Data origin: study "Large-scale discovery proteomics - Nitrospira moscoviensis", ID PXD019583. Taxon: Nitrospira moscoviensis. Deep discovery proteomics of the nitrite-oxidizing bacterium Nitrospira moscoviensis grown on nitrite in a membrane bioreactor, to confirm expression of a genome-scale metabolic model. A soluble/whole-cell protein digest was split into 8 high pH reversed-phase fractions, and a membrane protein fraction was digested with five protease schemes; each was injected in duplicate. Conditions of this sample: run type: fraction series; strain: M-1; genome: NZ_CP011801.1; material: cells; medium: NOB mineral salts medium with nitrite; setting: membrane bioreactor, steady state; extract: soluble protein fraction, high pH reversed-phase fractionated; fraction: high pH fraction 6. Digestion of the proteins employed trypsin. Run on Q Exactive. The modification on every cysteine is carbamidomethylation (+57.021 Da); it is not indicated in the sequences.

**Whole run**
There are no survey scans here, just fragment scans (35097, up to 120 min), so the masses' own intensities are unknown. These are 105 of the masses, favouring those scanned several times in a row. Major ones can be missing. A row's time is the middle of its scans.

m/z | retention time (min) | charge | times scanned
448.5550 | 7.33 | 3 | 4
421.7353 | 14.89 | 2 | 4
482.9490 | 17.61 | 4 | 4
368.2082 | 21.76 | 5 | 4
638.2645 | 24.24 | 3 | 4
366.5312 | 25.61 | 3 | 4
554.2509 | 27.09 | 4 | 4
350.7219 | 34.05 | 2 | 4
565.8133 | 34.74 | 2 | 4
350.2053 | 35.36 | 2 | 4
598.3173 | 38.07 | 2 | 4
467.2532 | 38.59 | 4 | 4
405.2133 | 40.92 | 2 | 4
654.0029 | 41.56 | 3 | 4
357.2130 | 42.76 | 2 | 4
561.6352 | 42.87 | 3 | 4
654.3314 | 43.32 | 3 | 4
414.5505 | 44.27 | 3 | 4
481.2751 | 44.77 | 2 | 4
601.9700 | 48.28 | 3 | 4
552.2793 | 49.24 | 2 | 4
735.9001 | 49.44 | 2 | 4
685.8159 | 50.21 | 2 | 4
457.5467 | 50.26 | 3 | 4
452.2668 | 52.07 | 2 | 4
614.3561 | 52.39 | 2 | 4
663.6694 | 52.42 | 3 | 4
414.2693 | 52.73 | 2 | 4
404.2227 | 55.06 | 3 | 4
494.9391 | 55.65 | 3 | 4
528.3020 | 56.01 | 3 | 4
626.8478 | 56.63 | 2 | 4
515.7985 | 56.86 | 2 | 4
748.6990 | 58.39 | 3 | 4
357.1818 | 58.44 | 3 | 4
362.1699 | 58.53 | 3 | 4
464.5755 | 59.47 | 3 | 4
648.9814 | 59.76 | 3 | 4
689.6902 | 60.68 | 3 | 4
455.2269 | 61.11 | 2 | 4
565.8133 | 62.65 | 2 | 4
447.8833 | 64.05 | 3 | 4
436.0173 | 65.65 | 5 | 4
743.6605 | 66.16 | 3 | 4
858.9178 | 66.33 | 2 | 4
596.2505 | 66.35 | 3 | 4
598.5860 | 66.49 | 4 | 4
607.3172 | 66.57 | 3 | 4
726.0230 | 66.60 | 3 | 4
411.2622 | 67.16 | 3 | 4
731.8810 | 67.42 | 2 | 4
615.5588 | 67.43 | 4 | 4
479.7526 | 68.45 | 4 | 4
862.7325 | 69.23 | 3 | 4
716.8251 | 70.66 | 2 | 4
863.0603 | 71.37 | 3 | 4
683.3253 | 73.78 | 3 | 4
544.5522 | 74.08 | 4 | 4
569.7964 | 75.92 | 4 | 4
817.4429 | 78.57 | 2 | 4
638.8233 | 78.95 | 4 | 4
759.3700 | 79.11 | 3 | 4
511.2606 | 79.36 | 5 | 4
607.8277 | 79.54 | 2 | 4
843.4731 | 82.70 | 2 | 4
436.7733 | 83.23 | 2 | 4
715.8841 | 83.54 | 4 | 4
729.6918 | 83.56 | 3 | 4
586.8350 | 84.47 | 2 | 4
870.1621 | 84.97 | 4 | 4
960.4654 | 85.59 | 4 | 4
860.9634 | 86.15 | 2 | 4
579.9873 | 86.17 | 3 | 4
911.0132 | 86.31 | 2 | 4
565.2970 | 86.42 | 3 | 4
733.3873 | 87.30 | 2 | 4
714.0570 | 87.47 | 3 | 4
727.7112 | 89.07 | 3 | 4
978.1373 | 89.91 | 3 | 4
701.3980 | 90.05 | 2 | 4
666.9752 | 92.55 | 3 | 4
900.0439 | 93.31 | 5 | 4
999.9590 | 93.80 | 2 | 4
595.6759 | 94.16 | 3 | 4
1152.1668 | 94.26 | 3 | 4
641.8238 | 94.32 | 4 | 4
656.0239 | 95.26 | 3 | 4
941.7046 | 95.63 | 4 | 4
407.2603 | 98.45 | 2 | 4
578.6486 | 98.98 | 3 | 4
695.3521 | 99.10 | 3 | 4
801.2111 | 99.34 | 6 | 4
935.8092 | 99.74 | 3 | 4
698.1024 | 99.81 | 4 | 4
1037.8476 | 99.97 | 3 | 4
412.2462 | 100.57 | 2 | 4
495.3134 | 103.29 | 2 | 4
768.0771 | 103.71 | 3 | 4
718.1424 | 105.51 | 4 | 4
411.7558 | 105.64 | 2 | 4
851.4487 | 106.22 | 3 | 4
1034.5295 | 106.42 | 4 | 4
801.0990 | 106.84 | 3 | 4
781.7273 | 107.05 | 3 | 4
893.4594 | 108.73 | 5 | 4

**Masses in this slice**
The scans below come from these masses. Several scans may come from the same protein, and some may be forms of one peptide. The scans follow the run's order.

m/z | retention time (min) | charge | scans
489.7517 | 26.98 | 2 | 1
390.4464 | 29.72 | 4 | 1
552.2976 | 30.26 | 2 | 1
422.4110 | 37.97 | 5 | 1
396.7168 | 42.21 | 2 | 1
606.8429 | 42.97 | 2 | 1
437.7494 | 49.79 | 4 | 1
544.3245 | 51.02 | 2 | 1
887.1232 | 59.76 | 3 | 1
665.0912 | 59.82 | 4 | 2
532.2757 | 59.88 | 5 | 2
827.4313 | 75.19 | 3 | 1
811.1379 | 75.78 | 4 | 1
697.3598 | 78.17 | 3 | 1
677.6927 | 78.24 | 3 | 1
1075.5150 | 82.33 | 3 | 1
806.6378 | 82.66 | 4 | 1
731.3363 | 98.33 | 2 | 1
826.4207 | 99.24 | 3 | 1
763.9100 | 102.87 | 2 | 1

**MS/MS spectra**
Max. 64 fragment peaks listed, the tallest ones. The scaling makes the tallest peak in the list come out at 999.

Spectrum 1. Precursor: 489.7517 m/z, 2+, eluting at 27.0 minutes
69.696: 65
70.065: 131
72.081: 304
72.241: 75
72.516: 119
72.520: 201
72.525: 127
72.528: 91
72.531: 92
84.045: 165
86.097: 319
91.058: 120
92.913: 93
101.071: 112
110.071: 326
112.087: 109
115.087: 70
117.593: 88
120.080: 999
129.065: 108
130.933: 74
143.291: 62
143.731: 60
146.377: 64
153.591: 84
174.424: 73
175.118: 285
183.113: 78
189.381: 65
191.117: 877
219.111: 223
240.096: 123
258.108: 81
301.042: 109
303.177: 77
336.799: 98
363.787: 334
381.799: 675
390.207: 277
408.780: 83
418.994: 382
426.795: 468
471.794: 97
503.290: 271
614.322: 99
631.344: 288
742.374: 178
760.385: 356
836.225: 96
Interpreted peaks: 84.045: Imm-E-H2O, 86.097: Imm-L/I, 101.071: Imm-Q, 112.087: Imm-R-NH3, 120.080: Imm-F, 175.118: y1, 191.117: a2, 219.111: b2, 240.096: internal-EQ-H2O, 258.108: internal-EQ, 303.177: y2, 390.207: y3, 503.290: y4, 614.322: y5-NH3, 631.344: y5, 742.374: y6-H2O, 760.385: y6
First choice: AFEQLSQR, probability 0.99
Source protein: Uncharacterized protein (NITMOv2_4574, A0A0K2GK18)

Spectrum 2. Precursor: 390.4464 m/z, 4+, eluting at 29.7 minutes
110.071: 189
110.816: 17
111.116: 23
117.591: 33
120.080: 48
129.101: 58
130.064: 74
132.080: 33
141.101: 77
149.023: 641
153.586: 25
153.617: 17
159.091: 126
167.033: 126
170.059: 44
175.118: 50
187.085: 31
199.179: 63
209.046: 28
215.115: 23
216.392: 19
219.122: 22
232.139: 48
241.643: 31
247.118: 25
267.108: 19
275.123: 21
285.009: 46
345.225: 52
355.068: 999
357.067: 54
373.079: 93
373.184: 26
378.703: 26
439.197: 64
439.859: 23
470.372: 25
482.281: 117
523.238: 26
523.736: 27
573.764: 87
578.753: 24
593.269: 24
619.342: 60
Interpreted peaks: 110.071: Imm-H, 159.091: Imm-W, 175.118: y1, 199.179: a2, 215.115: y2-NH3, 232.139: y2, 241.643: y4 2+, 345.225: y3, 378.703: y6 2+, 482.281: y4, 523.238: y8 2+, 523.736: y8 2+ isotope, 573.764: y9 2+, 619.342: y5
First choice: ILWTCEHHHLGR, probability 0.99
Source protein: Uncharacterized protein (NITMOv2_4505, A0A0K2GJ28)

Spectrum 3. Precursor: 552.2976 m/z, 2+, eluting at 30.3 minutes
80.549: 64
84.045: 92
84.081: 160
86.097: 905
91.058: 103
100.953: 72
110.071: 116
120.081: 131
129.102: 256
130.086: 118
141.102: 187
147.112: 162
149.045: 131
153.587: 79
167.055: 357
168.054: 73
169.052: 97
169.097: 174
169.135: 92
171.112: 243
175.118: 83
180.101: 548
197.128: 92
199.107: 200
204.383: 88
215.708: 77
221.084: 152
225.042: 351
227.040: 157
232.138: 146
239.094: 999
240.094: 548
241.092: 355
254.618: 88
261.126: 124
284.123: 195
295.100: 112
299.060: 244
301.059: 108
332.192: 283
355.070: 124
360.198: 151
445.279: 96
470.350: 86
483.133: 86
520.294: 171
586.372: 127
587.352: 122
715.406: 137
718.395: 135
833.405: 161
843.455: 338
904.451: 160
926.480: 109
Interpreted peaks: 84.045: Imm-E-H2O, 86.097: Imm-L/I, 175.118: y1, 197.128: b2-CH4SO, 232.138: y2, 261.126: b2, 360.198: y3, 520.294: precursor-CH4SO 2+, 715.406: y6
First choice: IM(ox)QEILQGR, probability 0.99
Source protein: Anthranilate phosphoribosyltransferase (trpD, A0A0K2GCM4)
Probably mixed in: TPADMAAIGQK, charge 2, m/z 551.78; its peaks: 147.112: y1, 199.107: b2, 332.192: y3, 445.279: y4, 587.352: y6, 904.451: y9

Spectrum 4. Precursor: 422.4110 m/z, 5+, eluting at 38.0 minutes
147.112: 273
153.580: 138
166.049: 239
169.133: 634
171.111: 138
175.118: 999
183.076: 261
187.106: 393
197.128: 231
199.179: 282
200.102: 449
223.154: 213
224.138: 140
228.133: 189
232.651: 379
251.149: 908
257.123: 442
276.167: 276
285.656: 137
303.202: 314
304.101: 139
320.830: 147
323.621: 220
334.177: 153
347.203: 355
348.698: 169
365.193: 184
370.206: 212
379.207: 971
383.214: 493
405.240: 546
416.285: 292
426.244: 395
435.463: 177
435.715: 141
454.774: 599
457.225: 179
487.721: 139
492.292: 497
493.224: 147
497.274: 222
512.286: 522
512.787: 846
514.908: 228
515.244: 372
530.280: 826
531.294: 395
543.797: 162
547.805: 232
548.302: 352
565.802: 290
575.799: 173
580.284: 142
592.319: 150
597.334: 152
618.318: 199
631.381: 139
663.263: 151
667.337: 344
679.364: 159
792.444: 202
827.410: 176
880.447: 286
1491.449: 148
Interpreted peaks: 175.118: y1, 183.076: b2-NH3, 200.102: b2, 257.123: b3, 334.177: y5 2+, 365.193: internal-HLN, 370.206: b4, 383.214: y3, 497.274: y8 2+, 514.908: y12 3+, 515.244: y12 3+ isotope, 530.280: y4, 565.802: y9 2+, 580.284: y14 3+, 667.337: y5, 880.447: y7
First choice: AQGIPVDCHHLNVHFAHR, probability 0.99
Source protein: Putative Radical SAM protein (NITMOv2_0038, A0A0K2G7C2)

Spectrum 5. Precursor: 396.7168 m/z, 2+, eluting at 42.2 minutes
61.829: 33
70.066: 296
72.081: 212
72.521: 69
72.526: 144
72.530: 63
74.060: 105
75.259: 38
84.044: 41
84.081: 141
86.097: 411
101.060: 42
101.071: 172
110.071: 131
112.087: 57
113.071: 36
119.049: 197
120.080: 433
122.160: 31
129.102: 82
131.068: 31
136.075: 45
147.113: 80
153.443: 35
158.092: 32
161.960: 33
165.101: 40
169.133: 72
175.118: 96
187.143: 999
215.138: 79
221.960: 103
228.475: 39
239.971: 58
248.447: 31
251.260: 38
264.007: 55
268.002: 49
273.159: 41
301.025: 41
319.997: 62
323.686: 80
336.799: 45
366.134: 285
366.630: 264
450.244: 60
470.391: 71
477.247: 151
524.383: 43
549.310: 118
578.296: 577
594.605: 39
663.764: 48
Interpreted peaks: nothing assigned
First choice: not identified

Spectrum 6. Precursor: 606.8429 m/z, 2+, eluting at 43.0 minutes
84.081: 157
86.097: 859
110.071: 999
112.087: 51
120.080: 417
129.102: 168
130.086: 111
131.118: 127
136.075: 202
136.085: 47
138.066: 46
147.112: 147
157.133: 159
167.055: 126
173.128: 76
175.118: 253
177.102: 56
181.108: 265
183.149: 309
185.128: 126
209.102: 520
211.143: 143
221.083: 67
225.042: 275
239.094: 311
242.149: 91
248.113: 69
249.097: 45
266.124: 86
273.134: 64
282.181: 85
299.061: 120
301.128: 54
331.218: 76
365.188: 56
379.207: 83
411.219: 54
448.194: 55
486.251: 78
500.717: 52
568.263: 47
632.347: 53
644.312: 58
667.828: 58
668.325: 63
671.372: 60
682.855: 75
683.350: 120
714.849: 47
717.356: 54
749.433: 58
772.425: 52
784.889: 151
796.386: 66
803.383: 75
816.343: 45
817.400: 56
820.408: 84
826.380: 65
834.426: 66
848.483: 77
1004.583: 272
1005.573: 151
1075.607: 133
Interpreted peaks: 86.097: Imm-L/I, 110.071: Imm-H, 112.087: Imm-R-NH3, 136.075: Imm-Y, 157.133: internal-LA-CO, 175.118: y1, 181.108: a2, 185.128: internal-LA, 209.102: b2, 248.113: b3-H2O, 266.124: b3, 365.188: b4, 749.433: y6, 848.483: y7, 1004.583: y9, 1075.607: y10
First choice: HAGVVLNLAYR, probability 0.99
Source protein: RNA polymerase sigma factor (rpoE, A0A0K2GA48)

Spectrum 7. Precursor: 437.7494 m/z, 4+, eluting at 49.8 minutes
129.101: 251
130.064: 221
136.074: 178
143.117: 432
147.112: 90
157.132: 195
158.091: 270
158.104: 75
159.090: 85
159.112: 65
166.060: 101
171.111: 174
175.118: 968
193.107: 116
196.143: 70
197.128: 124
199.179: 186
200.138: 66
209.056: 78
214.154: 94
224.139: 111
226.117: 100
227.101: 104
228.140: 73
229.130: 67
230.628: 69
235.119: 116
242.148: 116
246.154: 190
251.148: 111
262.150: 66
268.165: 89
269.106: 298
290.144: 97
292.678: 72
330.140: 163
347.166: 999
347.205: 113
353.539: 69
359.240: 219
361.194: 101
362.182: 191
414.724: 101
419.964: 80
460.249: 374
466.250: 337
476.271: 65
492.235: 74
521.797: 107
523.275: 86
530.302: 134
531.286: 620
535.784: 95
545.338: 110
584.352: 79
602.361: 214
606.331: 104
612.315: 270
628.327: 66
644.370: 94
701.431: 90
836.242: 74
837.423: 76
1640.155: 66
Interpreted peaks: 143.117: internal-IG-CO, 158.091: y1-NH3, 171.111: internal-IG, 175.118: y1, 214.154: a2, 224.139: b2-H2O, 230.628: y4 2+, 242.148: b2, 251.148: internal-LH, 290.144: y2, 330.140: y3-NH3, 347.166: y3, 361.194: b3-H2O, 362.182: b3-NH3, 460.249: y4, 531.286: y5, 606.331: b5, 644.370: y6
First choice: QLHLNKEQLLAIGDR, probability 0.99
Source protein: NADH-quinone oxidoreductase subunit I (nuoI, A0A0K2G8Q5)
Probably mixed in: KAWPEVGSVLAR, charge 3, m/z 438.25; its peaks: 200.138: b2, 246.154: y2, 359.240: y3, 545.338: y5, 602.361: y6, 612.315: b5, 701.431: y7

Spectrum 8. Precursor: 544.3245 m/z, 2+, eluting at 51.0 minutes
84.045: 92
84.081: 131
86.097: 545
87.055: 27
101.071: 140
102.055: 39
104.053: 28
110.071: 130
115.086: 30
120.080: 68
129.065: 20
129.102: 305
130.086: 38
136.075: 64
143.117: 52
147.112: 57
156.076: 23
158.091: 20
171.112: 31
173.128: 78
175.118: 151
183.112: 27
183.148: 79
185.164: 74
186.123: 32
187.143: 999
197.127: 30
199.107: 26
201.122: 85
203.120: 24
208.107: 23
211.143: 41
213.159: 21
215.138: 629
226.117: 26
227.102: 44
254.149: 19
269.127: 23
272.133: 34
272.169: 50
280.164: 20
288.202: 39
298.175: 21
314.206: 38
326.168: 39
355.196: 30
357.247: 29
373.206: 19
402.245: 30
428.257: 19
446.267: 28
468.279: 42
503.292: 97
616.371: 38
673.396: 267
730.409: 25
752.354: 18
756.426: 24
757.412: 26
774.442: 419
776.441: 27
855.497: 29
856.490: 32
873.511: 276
Interpreted peaks: 86.097: Imm-L/I, 87.055: Imm-N, 143.117: internal-GL-CO, 158.091: y1-NH3, 171.112: internal-GL, 173.128: internal-VT-CO, 175.118: y1, 183.112: internal-VT-H2O, 185.164: internal-LV-CO, 187.143: a2, 197.127: b2-H2O, 201.122: internal-VT, 213.159: internal-LV, 215.138: b2, 272.133: y2-NH3, 314.206: b3, 373.206: internal-TGLT, 402.245: y3, 428.257: y8-H2O 2+, 503.292: y4, 616.371: y5, 673.396: y6, 756.426: y7-H2O, 757.412: y7-NH3, 774.442: y7, 855.497: y8-H2O, 856.490: y8-NH3, 873.511: y8
First choice: TLVTGLTLNR, probability 0.99
Source protein: Uncharacterized protein (NITMOv2_0433, A0A0K2G7L6)

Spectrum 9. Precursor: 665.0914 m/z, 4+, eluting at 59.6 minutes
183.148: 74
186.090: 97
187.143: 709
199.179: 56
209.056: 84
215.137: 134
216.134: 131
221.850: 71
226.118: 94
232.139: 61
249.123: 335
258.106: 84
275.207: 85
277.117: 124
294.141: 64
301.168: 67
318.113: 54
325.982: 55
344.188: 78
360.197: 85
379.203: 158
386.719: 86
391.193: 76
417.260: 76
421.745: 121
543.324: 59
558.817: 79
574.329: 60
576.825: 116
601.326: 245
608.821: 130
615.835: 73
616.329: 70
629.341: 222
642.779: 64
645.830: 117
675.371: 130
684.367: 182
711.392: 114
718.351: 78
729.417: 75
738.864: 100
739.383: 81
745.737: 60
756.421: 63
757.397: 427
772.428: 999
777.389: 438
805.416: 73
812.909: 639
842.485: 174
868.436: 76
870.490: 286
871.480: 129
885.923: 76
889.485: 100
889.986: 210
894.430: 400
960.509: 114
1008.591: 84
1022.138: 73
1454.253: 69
Interpreted peaks: 258.106: internal-AGE, 301.168: y5 2+, 379.203: b6 2+, 391.193: y3, 417.260: b3, 558.817: y9 2+, 601.326: y5, 615.835: y10 2+, 629.341: b5, 645.830: b11 2+, 684.367: y11 2+, 739.383: b6-H2O, 757.397: b6, 777.389: y13 2+, 812.909: y14 2+, 842.485: a7, 870.490: b7, 885.923: y15-NH3 2+, 894.430: y15 2+, 960.509: y8
First choice: LFRPDQIYAGEHNRPYVPLSER, probability 0.99
Source protein: Citrate synthase (gltA, A0A0K2GD35)

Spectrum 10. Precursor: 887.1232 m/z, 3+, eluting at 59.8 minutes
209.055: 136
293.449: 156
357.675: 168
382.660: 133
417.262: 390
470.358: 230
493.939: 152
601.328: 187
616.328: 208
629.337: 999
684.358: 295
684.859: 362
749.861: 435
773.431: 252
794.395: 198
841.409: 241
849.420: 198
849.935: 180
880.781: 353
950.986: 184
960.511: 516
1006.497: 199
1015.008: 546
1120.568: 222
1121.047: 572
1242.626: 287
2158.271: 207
Interpreted peaks: 417.262: b3, 601.328: y5, 629.337: b5, 684.358: y11 2+, 684.859: y11 2+ isotope, 849.420: b14 2+, 880.781: precursor-NH3 3+, 950.986: y16 2+, 960.511: y8, 1006.497: y17-NH3 2+, 1015.008: y17 2+, 1121.047: y19 2+
First choice: LFRPDQIYAGEHNRPYVPLSER at M+2, probability 0.90
Source protein: Citrate synthase (gltA, A0A0K2GD35)

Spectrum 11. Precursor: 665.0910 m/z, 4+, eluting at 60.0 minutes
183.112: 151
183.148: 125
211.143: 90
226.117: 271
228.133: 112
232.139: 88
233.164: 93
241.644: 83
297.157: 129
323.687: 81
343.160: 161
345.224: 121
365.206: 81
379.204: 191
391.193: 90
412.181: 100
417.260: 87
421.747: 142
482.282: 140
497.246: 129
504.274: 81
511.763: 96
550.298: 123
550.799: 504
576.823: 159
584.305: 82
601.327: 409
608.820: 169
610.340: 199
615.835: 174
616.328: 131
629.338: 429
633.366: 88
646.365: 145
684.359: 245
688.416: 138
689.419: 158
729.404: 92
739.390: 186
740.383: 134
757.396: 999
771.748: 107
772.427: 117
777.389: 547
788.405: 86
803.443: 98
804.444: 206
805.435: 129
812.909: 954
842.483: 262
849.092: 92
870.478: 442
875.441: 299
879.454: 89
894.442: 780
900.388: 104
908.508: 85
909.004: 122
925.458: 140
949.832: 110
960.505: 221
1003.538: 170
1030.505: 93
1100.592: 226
Same precursor as scan 9 and at about the same time. Recurring here: that scan's y3, y5, y8, y10 2+, y11 2+, y13 2+, y14 2+ and y15 2+.
Interpreted peaks: 183.148: internal-PL-CO, 211.143: internal-PL, 233.164: a2, 379.204: b6 2+, 391.193: y3, 417.260: b3, 497.246: internal-RPDQ, 504.274: y4, 550.298: y9-NH3 2+, 584.305: y5-NH3, 601.327: y5, 615.835: y10 2+, 629.338: b5, 684.359: y11 2+, 729.404: a6, 739.390: b6-H2O, 757.396: b6, 777.389: y13 2+, 812.909: y14 2+, 842.483: a7, 870.478: b7, 894.442: y15 2+, 960.505: y8
First choice: LFRPDQIYAGEHNRPYVPLSER, probability 0.99
Source protein: Citrate synthase (gltA, A0A0K2GD35)

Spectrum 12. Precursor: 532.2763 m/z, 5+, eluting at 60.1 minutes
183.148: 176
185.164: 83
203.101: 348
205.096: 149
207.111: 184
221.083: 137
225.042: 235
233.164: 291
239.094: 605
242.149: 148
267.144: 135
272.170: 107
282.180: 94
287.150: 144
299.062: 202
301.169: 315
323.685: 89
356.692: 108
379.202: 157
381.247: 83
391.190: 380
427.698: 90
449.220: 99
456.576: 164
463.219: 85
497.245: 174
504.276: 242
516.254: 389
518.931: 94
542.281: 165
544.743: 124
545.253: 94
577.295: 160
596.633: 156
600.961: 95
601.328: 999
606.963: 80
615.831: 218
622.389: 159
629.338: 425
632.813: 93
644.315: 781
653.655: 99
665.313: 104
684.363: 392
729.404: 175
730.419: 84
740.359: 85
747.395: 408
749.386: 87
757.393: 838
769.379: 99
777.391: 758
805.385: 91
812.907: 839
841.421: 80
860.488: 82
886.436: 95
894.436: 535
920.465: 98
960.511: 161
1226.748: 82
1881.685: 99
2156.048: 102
The same neutral mass as scan 9, at another charge and at about the same time. The peaks in common include scan 9's y5, y5 2+, y8, y10 2+, y11 2+, y13 2+, y14 2+ and y15 2+.
Interpreted peaks: 233.164: a2, 242.149: internal-QI, 301.169: y5 2+, 379.202: b6 2+, 391.190: y3, 456.576: y11 3+, 497.245: internal-RPDQ, 504.276: y4, 516.254: internal-FRPD, 542.281: y14 3+, 596.633: y15 3+, 601.328: y5, 615.831: y10 2+, 629.338: b5, 684.363: y11 2+, 729.404: a6, 757.393: b6, 777.391: y13 2+, 812.907: y14 2+, 894.436: y15 2+, 960.511: y8
First choice: LFRPDQIYAGEHNRPYVPLSER, probability 0.99
Source protein: Citrate synthase (gltA, A0A0K2GD35)

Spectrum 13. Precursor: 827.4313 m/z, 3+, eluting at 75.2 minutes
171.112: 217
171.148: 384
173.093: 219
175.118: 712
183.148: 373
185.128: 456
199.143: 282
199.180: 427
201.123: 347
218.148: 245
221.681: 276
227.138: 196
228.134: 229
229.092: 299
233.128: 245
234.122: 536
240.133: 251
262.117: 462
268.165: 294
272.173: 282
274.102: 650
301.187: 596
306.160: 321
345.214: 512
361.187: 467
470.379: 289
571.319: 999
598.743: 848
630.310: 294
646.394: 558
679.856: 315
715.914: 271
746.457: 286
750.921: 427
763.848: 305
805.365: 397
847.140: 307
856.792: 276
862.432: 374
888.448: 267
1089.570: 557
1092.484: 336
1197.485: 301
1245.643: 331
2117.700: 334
Interpreted peaks: nothing assigned
First choice: unassigned

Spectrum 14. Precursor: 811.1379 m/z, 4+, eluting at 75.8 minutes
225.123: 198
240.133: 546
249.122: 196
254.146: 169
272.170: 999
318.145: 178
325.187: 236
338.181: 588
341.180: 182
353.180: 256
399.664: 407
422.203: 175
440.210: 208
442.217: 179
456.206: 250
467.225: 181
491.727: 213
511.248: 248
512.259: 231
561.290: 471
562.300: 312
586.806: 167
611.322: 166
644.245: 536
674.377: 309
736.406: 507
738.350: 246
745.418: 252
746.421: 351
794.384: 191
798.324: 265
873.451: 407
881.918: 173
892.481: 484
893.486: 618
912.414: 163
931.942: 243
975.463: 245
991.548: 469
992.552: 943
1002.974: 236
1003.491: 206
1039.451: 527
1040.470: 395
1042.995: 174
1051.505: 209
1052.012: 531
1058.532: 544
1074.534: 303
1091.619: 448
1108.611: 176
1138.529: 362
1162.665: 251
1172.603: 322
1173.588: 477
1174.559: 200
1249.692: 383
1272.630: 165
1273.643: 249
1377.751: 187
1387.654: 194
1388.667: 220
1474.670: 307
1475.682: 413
Interpreted peaks: 240.133: internal-PAA, 254.146: internal-GVP, 325.187: internal-AGVP, 338.181: y2, 341.180: internal-PAAT, 399.664: b7 2+, 456.206: b8 2+, 467.225: y3, 491.727: b9 2+, 562.300: y4-H2O, 644.245: b5, 736.406: y6, 794.384: y14 2+, 798.324: b7, 873.451: y7, 931.942: y17 2+, 975.463: b20-H2O 2+, 1002.974: y19 2+, 1039.451: b10, 1042.995: y20-NH3 2+, 1051.505: y20 2+, 1052.012: y20 2+ isotope, 1058.532: y9, 1074.534: b11-CH4SO, 1138.529: b11, 1272.630: y11, 1273.643: y11 isotope, 1387.654: y12, 1388.667: y12 isotope, 1474.670: y13, 1475.682: y13 isotope
First choice: PHDFM(ox)PGLAGVPAATSSISDVDGQHGVLEYR at M+2, probability 0.95
Source protein: Citrate synthase (gltA, A0A0K2GD35)

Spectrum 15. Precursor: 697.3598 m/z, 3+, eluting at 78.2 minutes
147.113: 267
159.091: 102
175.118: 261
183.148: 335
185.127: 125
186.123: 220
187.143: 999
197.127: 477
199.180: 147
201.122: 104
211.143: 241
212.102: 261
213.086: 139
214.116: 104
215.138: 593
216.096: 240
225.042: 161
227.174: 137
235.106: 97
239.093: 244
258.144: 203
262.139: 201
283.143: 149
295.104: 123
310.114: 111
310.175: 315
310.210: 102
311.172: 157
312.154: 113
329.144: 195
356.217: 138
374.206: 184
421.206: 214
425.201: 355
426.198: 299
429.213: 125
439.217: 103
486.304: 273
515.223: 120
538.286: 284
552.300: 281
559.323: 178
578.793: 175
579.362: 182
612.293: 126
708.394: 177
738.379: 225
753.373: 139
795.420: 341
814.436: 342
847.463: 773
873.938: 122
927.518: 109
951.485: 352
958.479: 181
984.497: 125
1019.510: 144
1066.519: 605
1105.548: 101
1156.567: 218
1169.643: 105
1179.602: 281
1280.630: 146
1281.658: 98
Interpreted peaks: 147.113: y1, 186.123: b2, 262.139: y2, 425.201: y3, 538.286: y4, 559.323: b5, 708.394: y6, 795.420: y7, 958.479: y8, 984.497: b9, 1105.548: y9
First choice: GKPIYPNVDFYSGIIYDK at M+1, probability 0.99
Source protein: Citrate synthase (gltA, A0A0K2GD35)

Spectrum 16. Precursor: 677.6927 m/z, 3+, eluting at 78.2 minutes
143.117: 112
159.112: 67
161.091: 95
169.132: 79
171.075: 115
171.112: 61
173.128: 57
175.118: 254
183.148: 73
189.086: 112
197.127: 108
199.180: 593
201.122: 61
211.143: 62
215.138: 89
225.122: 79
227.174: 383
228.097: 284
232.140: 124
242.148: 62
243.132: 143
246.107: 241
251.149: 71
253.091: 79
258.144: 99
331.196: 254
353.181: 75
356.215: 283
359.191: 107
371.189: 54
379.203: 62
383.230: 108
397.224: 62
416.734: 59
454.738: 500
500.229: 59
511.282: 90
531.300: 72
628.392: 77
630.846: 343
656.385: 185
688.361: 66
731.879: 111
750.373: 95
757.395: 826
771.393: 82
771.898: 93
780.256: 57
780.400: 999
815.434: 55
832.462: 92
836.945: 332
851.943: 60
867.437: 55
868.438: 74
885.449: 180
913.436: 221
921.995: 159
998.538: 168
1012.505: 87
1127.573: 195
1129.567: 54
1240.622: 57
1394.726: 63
Interpreted peaks: 161.091: a2, 171.075: b2-H2O, 175.118: y1, 189.086: b2, 228.097: b3-H2O, 246.107: b3, 251.149: y4-H2O 2+, 258.144: internal-SGI, 331.196: a4, 359.191: b4, 416.734: y7 2+, 500.229: internal-PSDSL, 630.846: y11 2+, 688.361: y12 2+, 731.879: y13 2+, 771.393: b8, 771.898: y14-NH3 2+, 780.400: y14 2+, 815.434: y7-NH3, 832.462: y7, 836.945: y15 2+, 921.995: y17 2+
First choice: TSGILPSDSLIDEIATSRR, probability 0.99
Source protein: Uncharacterized protein (NITMOv2_4574, A0A0K2GK18)
Probably mixed in: LLELQPEWIGR, charge 2, m/z 677.37; its peaks: 227.174: b2, 232.140: y2, 356.215: b3, 531.300: y4, 757.395: y6, 885.449: y7, 998.538: y8, 1127.573: y9

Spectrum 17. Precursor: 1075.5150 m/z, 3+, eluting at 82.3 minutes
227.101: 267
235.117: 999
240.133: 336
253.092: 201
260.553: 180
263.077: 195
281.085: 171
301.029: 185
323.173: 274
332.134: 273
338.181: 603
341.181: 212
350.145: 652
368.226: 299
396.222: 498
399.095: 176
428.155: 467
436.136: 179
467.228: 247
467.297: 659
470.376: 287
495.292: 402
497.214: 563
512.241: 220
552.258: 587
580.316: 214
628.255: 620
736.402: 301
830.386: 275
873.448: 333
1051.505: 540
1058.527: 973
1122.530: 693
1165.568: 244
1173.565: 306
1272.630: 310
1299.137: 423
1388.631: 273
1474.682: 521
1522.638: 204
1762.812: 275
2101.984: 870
Interpreted peaks: 235.117: b2, 240.133: internal-PAA, 253.092: internal-HD, 332.134: b3-H2O, 338.181: y2, 341.181: internal-PAAT, 350.145: b3, 396.222: internal-PGLAG, 467.228: y3, 495.292: internal-PGLAGV, 497.214: b4, 512.241: b10 2+, 580.316: y4, 628.255: b5, 736.402: y6, 873.448: y7, 1051.505: y20 2+, 1058.527: y9, 1122.530: b11, 1173.565: y10, 1272.630: y11, 1474.682: y13, 2101.984: y20
First choice: PHDFMPGLAGVPAATSSISDVDGQHGVLEYR at M+1, probability 0.99
Source protein: Citrate synthase (gltA, A0A0K2GD35)

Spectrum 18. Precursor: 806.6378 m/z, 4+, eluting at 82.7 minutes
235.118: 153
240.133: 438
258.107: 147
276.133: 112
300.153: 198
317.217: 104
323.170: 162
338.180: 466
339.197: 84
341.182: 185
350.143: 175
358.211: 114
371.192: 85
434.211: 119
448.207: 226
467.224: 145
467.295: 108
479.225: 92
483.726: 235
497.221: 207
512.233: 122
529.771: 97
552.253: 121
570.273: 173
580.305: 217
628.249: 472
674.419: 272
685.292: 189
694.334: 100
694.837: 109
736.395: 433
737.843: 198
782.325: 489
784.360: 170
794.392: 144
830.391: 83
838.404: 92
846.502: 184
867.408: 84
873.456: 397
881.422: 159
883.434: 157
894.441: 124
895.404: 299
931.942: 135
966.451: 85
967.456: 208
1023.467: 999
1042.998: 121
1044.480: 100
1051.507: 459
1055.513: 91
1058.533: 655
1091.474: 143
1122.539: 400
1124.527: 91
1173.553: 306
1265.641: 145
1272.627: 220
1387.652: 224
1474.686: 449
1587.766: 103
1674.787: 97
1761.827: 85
Interpreted peaks: 235.118: b2, 240.133: internal-PAA, 338.180: y2, 341.182: internal-PAAT, 350.143: b3, 448.207: b8 2+, 467.224: y3, 483.726: b9 2+, 512.233: b10 2+, 529.771: y9 2+, 580.305: y4, 628.249: b5, 694.334: y12 2+, 694.837: y12 2+ isotope, 736.395: y6, 737.843: y13 2+, 782.325: b7, 794.392: y14 2+, 867.408: a8, 873.456: y7, 881.422: y16 2+, 895.404: b8, 931.942: y17 2+, 966.451: b9, 967.456: y18 2+, 1023.467: b10, 1042.998: y20-NH3 2+, 1051.507: y20 2+, 1058.533: y9, 1122.539: b11, 1173.553: y10, 1272.627: y11, 1387.652: y12, 1474.686: y13, 1587.766: y14, 1674.787: y15, 1761.827: y16
First choice: PHDFMPGLAGVPAATSSISDVDGQHGVLEYR, probability 0.99
Source protein: Citrate synthase (gltA, A0A0K2GD35)

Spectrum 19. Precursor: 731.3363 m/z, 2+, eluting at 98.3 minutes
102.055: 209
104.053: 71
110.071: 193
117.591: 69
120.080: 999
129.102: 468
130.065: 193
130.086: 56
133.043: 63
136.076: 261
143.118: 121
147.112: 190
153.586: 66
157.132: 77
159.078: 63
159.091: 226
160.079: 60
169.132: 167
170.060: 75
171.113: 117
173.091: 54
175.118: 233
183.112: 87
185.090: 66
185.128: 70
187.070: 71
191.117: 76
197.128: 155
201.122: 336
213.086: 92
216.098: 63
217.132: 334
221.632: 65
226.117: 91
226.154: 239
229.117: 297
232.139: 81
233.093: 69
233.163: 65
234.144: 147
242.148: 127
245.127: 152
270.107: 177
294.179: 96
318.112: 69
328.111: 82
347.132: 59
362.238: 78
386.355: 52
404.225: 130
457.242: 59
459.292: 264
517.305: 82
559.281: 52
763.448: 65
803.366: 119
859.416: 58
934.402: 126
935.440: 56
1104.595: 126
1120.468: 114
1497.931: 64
Interpreted peaks: 102.055: Imm-E, 104.053: Imm-M, 120.080: Imm-F, 129.102: y1-H2O, 130.086: y1-NH3, 136.076: Imm-Y, 147.112: y1, 201.122: a2, 229.117: b2, 294.179: y2, 457.242: y3, 803.366: y6, 934.402: y7, 1120.468: y9
First choice: IDIGEMMTNYFK, probability 0.99
Source protein: Cytochrome c (NITMOv2_2277, A0A0K2GCL8)

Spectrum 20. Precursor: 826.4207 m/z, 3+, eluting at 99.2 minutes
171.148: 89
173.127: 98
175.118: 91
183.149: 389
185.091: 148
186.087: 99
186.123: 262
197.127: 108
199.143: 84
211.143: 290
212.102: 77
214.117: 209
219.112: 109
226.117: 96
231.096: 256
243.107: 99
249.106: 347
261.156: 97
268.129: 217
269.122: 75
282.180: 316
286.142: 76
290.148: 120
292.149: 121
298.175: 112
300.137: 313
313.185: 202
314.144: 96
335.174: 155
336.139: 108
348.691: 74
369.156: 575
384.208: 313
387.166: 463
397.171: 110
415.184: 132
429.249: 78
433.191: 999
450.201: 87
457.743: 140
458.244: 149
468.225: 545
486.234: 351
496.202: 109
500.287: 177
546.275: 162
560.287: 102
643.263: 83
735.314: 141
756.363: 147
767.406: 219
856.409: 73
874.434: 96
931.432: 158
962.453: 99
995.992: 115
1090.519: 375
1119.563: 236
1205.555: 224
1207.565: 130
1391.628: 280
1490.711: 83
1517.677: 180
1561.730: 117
Interpreted peaks: nothing assigned
First choice: no confident match

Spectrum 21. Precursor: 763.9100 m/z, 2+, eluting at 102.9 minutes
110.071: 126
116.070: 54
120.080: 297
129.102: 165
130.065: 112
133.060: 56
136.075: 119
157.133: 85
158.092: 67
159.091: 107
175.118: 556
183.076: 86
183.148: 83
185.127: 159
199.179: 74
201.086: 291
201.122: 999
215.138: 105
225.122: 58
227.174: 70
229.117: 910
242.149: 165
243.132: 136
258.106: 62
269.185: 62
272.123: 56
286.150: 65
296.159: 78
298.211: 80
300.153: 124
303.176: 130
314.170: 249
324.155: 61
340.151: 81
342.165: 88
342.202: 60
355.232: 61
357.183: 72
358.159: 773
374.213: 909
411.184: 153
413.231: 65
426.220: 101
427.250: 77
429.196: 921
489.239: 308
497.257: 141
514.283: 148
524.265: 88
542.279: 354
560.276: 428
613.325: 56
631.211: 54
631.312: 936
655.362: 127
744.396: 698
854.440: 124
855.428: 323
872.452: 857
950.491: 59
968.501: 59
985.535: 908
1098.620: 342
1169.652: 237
Interpreted peaks: 157.133: internal-AL-CO, 158.092: y1-NH3, 175.118: y1, 183.076: internal-EA-H2O, 185.127: internal-AL, 199.179: internal-LL-CO, 201.086: internal-EA, 201.122: a2, 215.138: internal-LE-CO, 225.122: internal-LE-H2O, 227.174: internal-LL, 229.117: b2, 242.149: internal-LQ, 243.132: internal-LE, 258.106: internal-AAD, 286.150: y2-NH3, 296.159: internal-LEA-H2O, 298.211: internal-ALL, 303.176: y2, 314.170: internal-LEA, 340.151: b3-H2O, 355.232: internal-LLQ, 357.183: y3-NH3, 358.159: b3, 374.213: y3, 411.184: b4-H2O, 427.250: internal-LEAL, 429.196: b4, 489.239: y4, 514.283: a5, 524.265: b5-H2O, 542.279: b5, 560.276: y5, 631.312: y6, 655.362: b6, 744.396: y7, 854.440: y8-H2O, 855.428: y8-NH3, 872.452: y8, 985.535: y9, 1098.620: y10, 1169.652: y11
First choice: DLEALLQLAADAQR, probability 0.99
Source protein: Uncharacterized protein (NITMOv2_4574, A0A0K2GK18)

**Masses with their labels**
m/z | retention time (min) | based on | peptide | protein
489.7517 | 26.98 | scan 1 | AFEQLSQR | Uncharacterized protein (A0A0K2GK18)
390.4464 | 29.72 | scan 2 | ILWTCEHHHLGR | Uncharacterized protein (A0A0K2GJ28)
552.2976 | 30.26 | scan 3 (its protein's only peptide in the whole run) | IM(ox)QEILQGR | trpD (rests on one peptide)
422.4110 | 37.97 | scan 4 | AQGIPVDCHHLNVHFAHR | Putative Radical SAM protein (A0A0K2G7C2)
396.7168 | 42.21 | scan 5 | no label | -
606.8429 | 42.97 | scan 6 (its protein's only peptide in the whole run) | HAGVVLNLAYR | rpoE (rests on one peptide)
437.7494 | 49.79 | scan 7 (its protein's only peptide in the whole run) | QLHLNKEQLLAIGDR | nuoI (rests on one peptide)
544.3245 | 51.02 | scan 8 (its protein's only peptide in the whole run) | TLVTGLTLNR | Uncharacterized protein (A0A0K2G7L6) (rests on one peptide)
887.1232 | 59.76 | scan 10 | LFRPDQIYAGEHNRPYVPLSER at M+2 | gltA
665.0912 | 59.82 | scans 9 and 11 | LFRPDQIYAGEHNRPYVPLSER | gltA
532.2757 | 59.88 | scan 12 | LFRPDQIYAGEHNRPYVPLSER | gltA
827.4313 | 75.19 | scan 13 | no label | -
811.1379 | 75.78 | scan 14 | PHDFM(ox)PGLAGVPAATSSISDVDGQHGVLEYR at M+2 | gltA
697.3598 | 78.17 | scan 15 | GKPIYPNVDFYSGIIYDK at M+1 | gltA
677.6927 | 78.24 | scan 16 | TSGILPSDSLIDEIATSRR | Uncharacterized protein (A0A0K2GK18)
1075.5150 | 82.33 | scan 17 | PHDFMPGLAGVPAATSSISDVDGQHGVLEYR at M+1 | gltA
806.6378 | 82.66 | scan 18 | PHDFMPGLAGVPAATSSISDVDGQHGVLEYR | gltA
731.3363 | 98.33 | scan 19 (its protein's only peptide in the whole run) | IDIGEMMTNYFK | Cytochrome c (A0A0K2GCL8) (rests on one peptide)
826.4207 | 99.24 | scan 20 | no label | -
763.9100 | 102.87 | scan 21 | DLEALLQLAADAQR | Uncharacterized protein (A0A0K2GK18)

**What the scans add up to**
- Scans 1, 16 and 21: 3 peptides of Uncharacterized protein (NITMOv2_4574, A0A0K2GK18). These scans cover residues 18-25, 35-53 and 85-98 of its 245 residues.
- Scans 9, 10, 11, 12, 14, 15, 17 and 18: 3 peptides of Citrate synthase (gltA, A0A0K2GD35). These scans cover residues 2-32, 306-323 and 356-377 of its 377 residues.